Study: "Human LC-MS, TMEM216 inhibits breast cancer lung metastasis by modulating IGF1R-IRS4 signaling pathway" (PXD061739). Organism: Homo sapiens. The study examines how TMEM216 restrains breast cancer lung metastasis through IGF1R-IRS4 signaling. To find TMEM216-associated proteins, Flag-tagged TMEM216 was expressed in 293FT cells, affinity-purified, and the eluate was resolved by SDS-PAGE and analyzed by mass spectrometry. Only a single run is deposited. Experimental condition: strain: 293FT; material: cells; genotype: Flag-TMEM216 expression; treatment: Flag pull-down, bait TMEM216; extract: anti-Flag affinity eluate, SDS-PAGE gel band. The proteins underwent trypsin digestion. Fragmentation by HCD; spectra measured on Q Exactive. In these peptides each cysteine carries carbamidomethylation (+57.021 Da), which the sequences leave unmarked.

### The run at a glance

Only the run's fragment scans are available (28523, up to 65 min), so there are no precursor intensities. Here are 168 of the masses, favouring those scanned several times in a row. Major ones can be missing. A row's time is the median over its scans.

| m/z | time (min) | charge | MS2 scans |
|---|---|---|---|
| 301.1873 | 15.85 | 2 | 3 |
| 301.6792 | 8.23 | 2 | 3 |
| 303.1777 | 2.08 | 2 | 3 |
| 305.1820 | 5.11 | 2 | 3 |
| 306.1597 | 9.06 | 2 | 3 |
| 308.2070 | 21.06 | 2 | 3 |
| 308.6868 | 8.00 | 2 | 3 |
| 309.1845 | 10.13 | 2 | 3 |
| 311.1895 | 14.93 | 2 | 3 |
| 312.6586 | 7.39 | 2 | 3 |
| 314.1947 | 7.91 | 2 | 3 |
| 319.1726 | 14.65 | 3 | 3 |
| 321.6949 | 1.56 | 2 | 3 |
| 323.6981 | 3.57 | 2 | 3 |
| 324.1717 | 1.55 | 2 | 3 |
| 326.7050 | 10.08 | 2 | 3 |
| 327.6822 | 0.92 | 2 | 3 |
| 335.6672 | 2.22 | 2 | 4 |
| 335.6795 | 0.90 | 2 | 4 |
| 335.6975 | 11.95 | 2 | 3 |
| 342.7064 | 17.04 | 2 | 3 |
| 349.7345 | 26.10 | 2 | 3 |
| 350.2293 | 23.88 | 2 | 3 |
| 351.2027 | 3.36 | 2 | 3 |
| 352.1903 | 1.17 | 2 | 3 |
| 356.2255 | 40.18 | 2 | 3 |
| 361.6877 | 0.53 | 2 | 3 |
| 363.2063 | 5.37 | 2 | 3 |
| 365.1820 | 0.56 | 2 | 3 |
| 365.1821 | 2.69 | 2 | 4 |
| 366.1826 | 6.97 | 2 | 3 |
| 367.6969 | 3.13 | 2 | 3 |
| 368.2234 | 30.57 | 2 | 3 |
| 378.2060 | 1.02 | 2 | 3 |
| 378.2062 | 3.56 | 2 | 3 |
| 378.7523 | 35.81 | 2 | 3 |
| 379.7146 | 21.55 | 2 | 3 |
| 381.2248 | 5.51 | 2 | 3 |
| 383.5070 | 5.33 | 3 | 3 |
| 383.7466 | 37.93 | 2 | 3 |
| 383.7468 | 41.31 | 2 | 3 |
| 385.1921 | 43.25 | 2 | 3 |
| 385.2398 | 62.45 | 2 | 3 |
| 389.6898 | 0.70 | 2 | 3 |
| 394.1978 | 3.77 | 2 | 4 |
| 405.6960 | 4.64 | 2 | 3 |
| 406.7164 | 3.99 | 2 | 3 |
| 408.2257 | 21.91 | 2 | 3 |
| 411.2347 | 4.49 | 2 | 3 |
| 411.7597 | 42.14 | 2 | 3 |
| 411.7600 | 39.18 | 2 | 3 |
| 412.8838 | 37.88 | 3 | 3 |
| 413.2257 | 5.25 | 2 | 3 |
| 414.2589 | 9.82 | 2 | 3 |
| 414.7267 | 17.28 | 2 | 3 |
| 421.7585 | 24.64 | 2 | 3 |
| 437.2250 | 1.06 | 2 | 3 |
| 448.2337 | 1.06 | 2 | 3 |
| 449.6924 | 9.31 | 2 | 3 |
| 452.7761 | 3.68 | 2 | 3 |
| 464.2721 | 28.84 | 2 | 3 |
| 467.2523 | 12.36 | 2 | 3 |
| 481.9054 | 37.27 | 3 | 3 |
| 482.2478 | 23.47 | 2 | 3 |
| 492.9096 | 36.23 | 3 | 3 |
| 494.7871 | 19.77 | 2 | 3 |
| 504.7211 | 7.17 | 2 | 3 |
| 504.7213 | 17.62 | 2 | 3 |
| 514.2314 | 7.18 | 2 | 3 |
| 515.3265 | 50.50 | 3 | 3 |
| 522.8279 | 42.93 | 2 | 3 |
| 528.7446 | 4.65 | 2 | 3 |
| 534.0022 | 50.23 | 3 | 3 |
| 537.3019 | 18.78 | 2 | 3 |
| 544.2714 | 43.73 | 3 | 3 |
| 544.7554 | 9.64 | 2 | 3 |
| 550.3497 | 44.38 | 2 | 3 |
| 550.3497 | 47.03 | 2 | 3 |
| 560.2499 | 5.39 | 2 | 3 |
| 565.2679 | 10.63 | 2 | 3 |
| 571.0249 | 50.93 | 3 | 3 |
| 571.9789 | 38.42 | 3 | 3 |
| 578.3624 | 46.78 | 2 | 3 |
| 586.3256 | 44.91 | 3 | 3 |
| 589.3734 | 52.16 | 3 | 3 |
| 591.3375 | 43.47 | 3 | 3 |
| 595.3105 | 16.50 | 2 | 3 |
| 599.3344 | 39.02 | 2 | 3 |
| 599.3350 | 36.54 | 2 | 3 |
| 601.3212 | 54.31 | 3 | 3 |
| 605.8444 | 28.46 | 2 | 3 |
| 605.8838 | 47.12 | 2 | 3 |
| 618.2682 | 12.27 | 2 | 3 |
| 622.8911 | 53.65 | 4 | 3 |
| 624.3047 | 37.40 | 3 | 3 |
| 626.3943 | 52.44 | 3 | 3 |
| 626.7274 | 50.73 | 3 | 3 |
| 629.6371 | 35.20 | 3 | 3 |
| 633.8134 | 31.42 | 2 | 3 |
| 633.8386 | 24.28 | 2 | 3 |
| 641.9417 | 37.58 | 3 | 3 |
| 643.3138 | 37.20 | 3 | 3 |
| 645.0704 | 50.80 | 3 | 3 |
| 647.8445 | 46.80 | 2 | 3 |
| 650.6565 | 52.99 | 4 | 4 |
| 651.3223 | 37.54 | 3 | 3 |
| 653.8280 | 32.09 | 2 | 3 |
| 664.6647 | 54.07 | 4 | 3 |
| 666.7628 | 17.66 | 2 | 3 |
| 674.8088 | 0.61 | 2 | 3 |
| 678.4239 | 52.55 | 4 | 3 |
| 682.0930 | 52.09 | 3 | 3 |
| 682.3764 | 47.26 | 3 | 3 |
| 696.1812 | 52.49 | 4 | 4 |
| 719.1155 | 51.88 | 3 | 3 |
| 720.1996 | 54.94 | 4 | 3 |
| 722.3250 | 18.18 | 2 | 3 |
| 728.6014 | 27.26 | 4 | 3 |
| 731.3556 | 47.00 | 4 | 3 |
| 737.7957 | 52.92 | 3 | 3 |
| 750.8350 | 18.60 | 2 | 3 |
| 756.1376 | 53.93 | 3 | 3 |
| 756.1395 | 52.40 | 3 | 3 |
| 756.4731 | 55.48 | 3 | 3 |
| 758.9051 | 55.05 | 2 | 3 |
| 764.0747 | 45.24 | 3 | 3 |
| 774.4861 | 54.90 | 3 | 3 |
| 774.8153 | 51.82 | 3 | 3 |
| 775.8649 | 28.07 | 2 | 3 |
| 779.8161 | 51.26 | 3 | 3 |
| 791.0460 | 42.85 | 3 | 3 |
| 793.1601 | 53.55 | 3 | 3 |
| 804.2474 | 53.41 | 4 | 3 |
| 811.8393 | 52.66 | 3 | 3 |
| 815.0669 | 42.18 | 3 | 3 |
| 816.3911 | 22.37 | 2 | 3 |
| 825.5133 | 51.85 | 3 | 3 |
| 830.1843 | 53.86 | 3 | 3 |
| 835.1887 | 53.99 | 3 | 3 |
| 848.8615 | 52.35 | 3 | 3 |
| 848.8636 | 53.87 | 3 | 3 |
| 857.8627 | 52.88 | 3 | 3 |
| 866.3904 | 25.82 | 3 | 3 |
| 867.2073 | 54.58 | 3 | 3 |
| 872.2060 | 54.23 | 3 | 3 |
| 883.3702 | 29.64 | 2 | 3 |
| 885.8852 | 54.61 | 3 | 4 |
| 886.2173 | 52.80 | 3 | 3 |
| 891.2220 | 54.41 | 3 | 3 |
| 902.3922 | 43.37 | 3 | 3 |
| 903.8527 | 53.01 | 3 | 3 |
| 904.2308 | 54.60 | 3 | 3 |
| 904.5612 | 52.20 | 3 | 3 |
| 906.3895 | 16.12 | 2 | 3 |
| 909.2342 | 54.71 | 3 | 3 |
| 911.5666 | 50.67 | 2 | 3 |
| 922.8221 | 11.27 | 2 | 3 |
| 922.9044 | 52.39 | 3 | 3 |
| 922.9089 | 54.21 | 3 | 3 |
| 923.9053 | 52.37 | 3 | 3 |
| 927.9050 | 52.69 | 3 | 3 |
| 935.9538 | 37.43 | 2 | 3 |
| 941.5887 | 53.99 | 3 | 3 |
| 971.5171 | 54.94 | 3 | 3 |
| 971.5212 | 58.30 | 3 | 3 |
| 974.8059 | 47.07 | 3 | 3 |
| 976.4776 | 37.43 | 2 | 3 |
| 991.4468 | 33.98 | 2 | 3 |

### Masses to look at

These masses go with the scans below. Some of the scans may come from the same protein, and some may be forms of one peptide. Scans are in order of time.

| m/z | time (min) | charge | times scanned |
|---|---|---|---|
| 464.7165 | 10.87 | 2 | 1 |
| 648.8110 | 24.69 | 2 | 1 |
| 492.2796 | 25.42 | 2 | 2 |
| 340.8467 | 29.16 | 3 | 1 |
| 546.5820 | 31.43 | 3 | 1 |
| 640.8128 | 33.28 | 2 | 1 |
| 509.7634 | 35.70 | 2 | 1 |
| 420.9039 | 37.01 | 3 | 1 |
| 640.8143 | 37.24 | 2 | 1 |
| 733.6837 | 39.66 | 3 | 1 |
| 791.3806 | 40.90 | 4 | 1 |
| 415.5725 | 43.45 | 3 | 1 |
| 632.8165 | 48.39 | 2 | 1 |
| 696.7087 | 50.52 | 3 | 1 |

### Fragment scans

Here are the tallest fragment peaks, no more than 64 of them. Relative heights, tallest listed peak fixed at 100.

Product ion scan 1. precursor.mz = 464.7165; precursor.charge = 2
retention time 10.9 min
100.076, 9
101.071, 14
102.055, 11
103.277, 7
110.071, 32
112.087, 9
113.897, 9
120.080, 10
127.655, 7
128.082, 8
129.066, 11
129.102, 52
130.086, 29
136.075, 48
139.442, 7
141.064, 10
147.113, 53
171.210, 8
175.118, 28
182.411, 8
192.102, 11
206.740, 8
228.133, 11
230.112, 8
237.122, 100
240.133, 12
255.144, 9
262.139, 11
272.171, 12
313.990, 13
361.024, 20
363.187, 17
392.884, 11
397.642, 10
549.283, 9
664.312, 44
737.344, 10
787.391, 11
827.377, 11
Rank 1: TYDSVTDK (99%)
Ion assignments:
237.12  a2
147.11  y1
129.10  y1-18
136.08  Imm-Y
664.31  y6
130.09  y1-17
363.19  y3
827.38  y7
262.14  y2
549.28  y5

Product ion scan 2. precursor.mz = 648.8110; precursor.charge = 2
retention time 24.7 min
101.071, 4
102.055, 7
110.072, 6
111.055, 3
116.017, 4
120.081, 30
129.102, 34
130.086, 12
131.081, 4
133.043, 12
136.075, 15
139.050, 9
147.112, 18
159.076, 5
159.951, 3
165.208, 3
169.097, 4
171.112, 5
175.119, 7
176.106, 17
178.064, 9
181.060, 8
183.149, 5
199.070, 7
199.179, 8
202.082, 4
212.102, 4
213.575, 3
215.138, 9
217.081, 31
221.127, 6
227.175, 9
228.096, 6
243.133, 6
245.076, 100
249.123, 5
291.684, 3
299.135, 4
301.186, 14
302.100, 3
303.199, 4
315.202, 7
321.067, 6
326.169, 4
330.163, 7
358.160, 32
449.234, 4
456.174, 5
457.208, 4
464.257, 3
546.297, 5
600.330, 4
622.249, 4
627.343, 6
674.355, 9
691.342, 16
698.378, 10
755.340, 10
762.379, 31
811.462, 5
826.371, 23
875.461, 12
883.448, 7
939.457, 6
Rank 1: DELLASM(ox)M(ox)AGVK (99%)
Ion assignments:
245.08  b2
129.10  y1-18
358.16  b3
217.08  a2
762.38  y8-64
826.37  y8
147.11  y1
691.34  y7-64
875.46  y9-64
130.09  y1-17
755.34  y7
330.16  a3
102.06  Imm-E
939.46  y9
303.20  y3

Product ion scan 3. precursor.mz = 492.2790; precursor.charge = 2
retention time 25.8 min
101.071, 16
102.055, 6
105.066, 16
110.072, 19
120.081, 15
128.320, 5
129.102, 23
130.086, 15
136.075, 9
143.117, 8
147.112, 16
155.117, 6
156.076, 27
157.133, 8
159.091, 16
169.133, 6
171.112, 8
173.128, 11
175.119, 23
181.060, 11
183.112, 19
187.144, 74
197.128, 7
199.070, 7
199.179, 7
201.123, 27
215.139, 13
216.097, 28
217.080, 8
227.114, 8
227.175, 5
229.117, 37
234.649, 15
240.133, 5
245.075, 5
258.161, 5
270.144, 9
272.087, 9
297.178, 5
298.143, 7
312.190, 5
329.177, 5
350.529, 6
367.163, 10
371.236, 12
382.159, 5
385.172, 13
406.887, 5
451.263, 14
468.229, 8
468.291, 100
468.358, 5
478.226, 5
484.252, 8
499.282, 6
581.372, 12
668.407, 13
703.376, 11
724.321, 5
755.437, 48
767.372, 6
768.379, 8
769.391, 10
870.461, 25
Rank 1: LDSSLPPVR (99%)
Ion assignments:
468.29  y4
755.44  y7
229.12  b2
201.12  a2
870.46  y8
175.12  y1
234.65  y4^2
451.26  y4-17
668.41  y6
385.17  b4-18
371.24  y3
581.37  y5
298.14  b3-18

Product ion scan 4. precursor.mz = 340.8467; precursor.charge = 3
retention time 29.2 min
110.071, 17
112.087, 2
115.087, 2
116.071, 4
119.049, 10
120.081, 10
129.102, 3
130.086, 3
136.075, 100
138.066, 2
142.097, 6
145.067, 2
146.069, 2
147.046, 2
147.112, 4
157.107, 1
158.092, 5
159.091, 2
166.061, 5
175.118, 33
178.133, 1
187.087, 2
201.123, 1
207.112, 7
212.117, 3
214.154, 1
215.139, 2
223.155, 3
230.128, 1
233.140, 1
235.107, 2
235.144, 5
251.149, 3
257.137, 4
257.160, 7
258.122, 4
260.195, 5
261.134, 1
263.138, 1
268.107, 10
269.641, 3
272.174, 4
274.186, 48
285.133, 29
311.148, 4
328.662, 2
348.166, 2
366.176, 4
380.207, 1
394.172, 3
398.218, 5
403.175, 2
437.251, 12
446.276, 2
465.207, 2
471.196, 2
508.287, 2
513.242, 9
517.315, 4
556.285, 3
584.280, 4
Rank 1: FHIDAYVR (99%)
Ion assignments:
136.08  Imm-Y
274.19  y2
175.12  y1
285.13  b2
110.07  Imm-H
437.25  y3
120.08  Imm-F
513.24  b4
207.11  AY-28 internal
257.16  y2-17
158.09  y1-17
398.22  b3
235.14  YV-28 internal
257.14  a2
584.28  b5
366.18  HID internal
556.29  a5
251.15  HI internal
223.16  HI-28 internal
508.29  y4
112.09  Imm-R-17
235.11  AY internal
380.21  b3-18
157.11  y1-18
263.14  YV internal

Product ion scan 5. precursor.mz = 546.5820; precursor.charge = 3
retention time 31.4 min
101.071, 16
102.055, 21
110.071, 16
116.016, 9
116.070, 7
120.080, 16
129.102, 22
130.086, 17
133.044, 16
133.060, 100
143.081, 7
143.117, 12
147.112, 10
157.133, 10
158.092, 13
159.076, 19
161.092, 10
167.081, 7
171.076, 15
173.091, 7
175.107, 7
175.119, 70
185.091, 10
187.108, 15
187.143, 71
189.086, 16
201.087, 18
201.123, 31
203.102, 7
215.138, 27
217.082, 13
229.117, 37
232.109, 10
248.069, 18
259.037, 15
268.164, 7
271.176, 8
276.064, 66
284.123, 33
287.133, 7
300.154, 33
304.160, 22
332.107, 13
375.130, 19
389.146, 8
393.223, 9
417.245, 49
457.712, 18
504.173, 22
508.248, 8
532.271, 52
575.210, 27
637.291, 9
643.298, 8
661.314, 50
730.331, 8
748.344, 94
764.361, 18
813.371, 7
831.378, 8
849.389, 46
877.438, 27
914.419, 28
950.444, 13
Rank 1: DCVEALTTSEDIER (99%)
Ion assignments:
748.34  y6
187.14  LT-28 internal
175.12  y1
276.06  b2
532.27  y4
661.31  y5
417.25  y3
849.39  y7
229.12  VE internal
300.15  VEA internal
201.12  VE-28 internal
215.14  LT internal
575.21  b5
304.16  y2
504.17  b4
102.06  Imm-E
375.13  b3
201.09  EA internal
248.07  a2
133.04  Imm-C(cam)
189.09  TS internal
171.08  TS-18 internal
332.11  SED internal
950.44  y8
217.08  SE internal
158.09  y1-17
161.09  TS-28 internal
185.09  TT-18 internal
643.30  y5-18
389.15  CVE internal
831.38  y7-18
730.33  y6-18
175.11  TT-28 internal
203.10  TT internal
287.13  y2-17
173.09  EA-28 internal

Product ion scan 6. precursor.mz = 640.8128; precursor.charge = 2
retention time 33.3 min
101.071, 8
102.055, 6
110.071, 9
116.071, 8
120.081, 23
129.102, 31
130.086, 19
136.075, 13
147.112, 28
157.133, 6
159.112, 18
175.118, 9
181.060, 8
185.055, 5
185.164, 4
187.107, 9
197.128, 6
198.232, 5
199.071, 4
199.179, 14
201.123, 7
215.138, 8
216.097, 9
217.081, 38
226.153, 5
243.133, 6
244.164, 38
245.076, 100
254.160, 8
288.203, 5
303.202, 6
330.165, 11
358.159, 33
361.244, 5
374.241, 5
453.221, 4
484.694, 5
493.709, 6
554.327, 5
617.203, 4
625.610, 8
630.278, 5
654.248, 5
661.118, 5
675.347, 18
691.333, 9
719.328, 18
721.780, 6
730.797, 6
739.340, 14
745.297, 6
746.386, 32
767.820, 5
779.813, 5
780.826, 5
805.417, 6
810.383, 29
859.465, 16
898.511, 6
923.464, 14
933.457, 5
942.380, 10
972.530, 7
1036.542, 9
Relative to scan 2, this peptide measures about 16.00 Da lighter. Recurring here: scan 2's b2, b3, y1 and y3. Moved by the same mass: scan 2's y7 to 739.34, y8 to 810.38, y9 to 923.46.
Rank 1: DELLASM(ox)MAGVK (50%); alternatively DELLASMM(ox)AGVK (45%)
Too few site-determining ions to place the modification firmly.
Ion assignments (best match):
245.08  b2
217.08  a2
358.16  b3
746.39  y8-64
129.10  y1-18
810.38  y8
147.11  y1
130.09  y1-17
675.35  y7-64
859.47  y9-64
923.46  y9
739.34  y7
330.17  a3
1036.54  y10
303.20  y3
102.06  Imm-E
374.24  y4

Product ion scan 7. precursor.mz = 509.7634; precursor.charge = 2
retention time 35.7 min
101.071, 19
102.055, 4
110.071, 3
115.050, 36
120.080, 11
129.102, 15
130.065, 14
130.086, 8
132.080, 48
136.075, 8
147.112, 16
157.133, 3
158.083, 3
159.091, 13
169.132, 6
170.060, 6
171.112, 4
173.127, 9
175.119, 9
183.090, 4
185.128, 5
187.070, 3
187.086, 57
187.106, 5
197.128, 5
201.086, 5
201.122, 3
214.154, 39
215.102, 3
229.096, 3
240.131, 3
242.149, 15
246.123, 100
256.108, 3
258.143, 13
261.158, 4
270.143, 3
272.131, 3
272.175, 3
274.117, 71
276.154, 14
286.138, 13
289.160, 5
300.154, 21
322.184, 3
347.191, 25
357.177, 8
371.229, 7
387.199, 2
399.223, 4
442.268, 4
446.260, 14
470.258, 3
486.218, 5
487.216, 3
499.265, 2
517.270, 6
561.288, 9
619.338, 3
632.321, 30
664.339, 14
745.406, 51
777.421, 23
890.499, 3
Rank 1: SWLADVAEK (99%)
Ion assignments:
246.12  a2
274.12  b2
745.41  y7
632.32  y6
347.19  y3
300.15  LAD internal
147.11  y1
129.10  y1-18
276.15  y2
446.26  y4
286.14  ADV internal
159.09  Imm-W
258.14  y2-18
561.29  y5
357.18  ADVA internal
130.09  y1-17
187.11  DV-28 internal
201.09  AE internal
185.13  LA internal
399.22  LADV internal
102.06  Imm-E
171.11  VA internal
157.13  LA-28 internal
256.11  b2-18
187.07  AD internal
215.10  DV internal
387.20  b3

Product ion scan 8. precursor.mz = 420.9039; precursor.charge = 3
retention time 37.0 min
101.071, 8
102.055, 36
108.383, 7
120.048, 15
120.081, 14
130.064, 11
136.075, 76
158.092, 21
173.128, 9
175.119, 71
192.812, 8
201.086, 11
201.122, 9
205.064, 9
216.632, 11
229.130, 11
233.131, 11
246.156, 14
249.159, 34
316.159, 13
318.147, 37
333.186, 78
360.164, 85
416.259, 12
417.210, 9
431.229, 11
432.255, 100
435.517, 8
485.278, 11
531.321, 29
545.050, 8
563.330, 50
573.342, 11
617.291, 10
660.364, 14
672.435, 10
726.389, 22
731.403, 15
Rank 1: LGM(ox)IVAEVVSAR (99%)
Ion assignments:
432.26  y4
333.19  y3
175.12  y1
318.15  b3
102.06  Imm-E
531.32  y5
158.09  y1-17
731.40  y7
660.36  y6
246.16  y2
316.16  y3-17
216.63  y4^2
431.23  b4
229.13  y2-17
201.09  AE internal
205.06  GM(ox) internal

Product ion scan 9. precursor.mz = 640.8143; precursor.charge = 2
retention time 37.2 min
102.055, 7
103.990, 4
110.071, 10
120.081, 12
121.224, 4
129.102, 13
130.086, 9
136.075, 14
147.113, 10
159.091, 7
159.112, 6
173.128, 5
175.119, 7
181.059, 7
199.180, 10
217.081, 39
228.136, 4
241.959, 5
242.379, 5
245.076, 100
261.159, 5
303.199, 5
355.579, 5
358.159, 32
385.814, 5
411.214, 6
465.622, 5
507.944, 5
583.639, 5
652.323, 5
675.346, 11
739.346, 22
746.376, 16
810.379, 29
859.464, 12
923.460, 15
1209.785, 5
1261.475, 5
Relative to scan 2, this peptide measures about 15.99 Da lighter. The peaks in common include that scan's b2, b3, y1 and y3. Shifted by that mass: that scan's y7 to 739.35, y8 to 810.38, y9 to 923.46.
Rank 1: DELLASMM(ox)AGVK (50%); alternatively DELLASM(ox)MAGVK (45%)
Too few site-determining ions to place the modification firmly.
Ion assignments (best match):
245.08  b2
217.08  a2
358.16  b3
810.38  y8
739.35  y7
923.46  y9
129.10  y1-18
859.46  y9-64
675.35  y7-64
147.11  y1
130.09  y1-17
102.06  Imm-E
652.32  y6
303.20  y3
228.14  AGV internal

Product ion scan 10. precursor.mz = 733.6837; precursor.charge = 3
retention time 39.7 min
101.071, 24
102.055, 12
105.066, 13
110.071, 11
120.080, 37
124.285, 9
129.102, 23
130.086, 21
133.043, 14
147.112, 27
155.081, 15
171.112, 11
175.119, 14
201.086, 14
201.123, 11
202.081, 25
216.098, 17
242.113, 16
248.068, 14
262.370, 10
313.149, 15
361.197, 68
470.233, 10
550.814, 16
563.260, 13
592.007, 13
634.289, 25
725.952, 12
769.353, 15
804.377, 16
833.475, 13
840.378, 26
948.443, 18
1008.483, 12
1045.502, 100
Rank 1: TPCLPEAAVSQPGSAVASDWR (90%)
Ion assignments:
1045.50  y10
361.20  y2
840.38  b8
634.29  y5
101.07  Imm-Q
948.44  y9
216.10  SQ internal
242.11  PGS internal
769.35  b7
155.08  PG internal
313.15  SQP internal
201.09  EA internal
175.12  y1
133.04  Imm-C(cam)
563.26  y4
1008.48  b10-18
102.06  Imm-E
171.11  a2

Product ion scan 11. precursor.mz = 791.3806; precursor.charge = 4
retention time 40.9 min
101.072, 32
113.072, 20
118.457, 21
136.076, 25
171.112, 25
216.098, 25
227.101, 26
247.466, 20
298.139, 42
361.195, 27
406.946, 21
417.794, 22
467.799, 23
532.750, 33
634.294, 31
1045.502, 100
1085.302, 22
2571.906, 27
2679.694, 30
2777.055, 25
Rank 1: TPQPGSPSPNTPCLPEAAVSQPGSAVASDWR at M+1 (60%)
Ion assignments:
1045.50  y10
298.14  PEA internal
101.07  Imm-Q
634.29  y5
361.20  y2
216.10  GSA internal
171.11  a2

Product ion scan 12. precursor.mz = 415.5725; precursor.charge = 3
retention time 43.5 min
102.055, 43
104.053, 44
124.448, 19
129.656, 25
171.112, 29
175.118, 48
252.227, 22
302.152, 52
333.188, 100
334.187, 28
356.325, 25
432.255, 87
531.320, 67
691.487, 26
Relative to scan 8, this peptide measures about 15.99 Da lighter. The peaks in common include that scan's y1, y3, y4 and y5. Shifted by that mass: scan 8's b3 to 302.15.
Rank 1: LGMIVAEVVSAR (99%)
Ion assignments:
333.19  y3
432.26  y4
531.32  y5
302.15  b3
175.12  y1
104.05  Imm-M
102.06  Imm-E
171.11  b2

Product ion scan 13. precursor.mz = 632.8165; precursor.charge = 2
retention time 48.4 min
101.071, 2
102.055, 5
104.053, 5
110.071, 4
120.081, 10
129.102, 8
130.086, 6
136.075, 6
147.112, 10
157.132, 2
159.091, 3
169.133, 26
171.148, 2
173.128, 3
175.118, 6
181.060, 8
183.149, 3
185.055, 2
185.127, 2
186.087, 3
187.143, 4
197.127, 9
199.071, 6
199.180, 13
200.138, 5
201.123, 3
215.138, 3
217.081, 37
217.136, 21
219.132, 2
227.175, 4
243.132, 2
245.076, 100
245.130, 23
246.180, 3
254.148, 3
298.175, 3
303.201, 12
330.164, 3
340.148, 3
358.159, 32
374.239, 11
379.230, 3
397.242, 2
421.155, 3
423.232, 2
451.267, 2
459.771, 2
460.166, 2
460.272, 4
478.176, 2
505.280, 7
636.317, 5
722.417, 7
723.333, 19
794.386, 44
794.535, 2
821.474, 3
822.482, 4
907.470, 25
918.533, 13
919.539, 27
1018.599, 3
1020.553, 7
Against scan 2, the neutral mass is about 31.99 Da lighter. The peaks in common include that scan's b2, b3, y1 and y3. Shifted by that mass: that scan's y8 to 794.39, y9 to 907.47.
Rank 1: DELLASMMAGVK (99%)
Ion assignments:
245.08  b2
794.39  y8
217.08  a2
358.16  b3
907.47  y9
199.18  LL-28 internal
303.20  y3
374.24  y4
147.11  y1
129.10  y1-18
505.28  y5
1020.55  y10
130.09  y1-17
102.06  Imm-E
104.05  Imm-M
636.32  y6
227.18  LL internal
215.14  EL-28 internal
246.18  y2
330.16  a3
421.16  ASMM internal
340.15  b3-18
157.13  LA-28 internal
185.13  LA internal
243.13  EL internal

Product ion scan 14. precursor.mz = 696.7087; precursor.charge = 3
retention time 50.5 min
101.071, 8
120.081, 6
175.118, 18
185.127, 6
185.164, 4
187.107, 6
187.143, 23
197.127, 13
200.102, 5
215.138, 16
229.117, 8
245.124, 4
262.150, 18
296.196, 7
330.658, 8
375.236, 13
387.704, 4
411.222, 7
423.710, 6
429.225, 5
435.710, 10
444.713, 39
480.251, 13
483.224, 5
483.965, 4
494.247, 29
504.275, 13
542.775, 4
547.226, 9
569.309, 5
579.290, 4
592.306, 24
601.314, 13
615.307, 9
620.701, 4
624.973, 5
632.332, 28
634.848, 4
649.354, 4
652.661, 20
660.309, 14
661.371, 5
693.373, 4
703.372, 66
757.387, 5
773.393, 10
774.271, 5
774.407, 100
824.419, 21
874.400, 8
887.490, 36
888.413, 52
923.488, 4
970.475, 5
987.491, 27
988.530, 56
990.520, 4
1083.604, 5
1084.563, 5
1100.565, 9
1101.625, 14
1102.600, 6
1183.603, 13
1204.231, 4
Rank 1: QRM(ox)DILDVLTLAAQELSR (99%)
Ion assignments:
774.41  y7
703.37  y6
988.53  y9
888.41  b7
444.71  b7^2
887.49  y8
494.25  b8^2
632.33  y5
987.49  b8
592.31  b10-18^2
187.14  LT-28 internal
824.42  b7-64
175.12  y1
262.15  y2
215.14  LT internal
660.31  b5
1101.63  y10
601.31  b10^2
197.13  LT-18 internal
1183.60  b10-18
504.28  y4
375.24  y3
435.71  b7-18^2
773.39  b6
1100.57  b9
547.23  b4
615.31  y5-17
229.12  DI internal
330.66  b5^2
101.07  a1
185.13  LA internal
757.39  y7-17
1083.60  y10-18
200.10  AQ internal
693.37  b12^2
923.49  b8-64
387.70  y7^2
245.12  y2-17

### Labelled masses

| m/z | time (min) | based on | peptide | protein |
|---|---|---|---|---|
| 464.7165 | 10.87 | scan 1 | TYDSVTDK | USP34 |
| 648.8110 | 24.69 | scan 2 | DELLASM(ox)M(ox)AGVK | TELO2 |
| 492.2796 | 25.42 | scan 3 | LDSSLPPVR | TELO2 |
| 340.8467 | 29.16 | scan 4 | FHIDAYVR | TELO2 |
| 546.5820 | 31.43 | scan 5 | DCVEALTTSEDIER | TELO2 |
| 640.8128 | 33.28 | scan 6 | DELLASM(ox)MAGVK (site uncertain) | TELO2 |
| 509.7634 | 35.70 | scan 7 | SWLADVAEK | TELO2 |
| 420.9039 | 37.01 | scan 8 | LGM(ox)IVAEVVSAR | TELO2 |
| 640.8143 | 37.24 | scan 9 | DELLASMM(ox)AGVK (site uncertain) | TELO2 |
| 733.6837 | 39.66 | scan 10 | TPCLPEAAVSQPGSAVASDWR | TELO2 |
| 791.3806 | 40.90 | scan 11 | TPQPGSPSPNTPCLPEAAVSQPGSAVASDWR at M+1 (uncertain) | TELO2, if the peptide is right |
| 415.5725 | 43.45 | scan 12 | LGMIVAEVVSAR | TELO2 |
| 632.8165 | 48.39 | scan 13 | DELLASMMAGVK | TELO2 |
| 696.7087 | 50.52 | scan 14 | QRM(ox)DILDVLTLAAQELSR | TELO2 |

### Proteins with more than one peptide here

- Scans 2, 3, 4, 5, 6, 7, 8, 9, 10, 12, 13 and 14: 8 peptides of Telomere length regulation protein TEL2 homolog (TELO2, Q9Y4R8). These scans cover residues 381-392, 395-403, 405-416, 517-530, 608-625, 642-662, 760-767 and 799-807 of its 837 residues. Scan 11 may belong here too.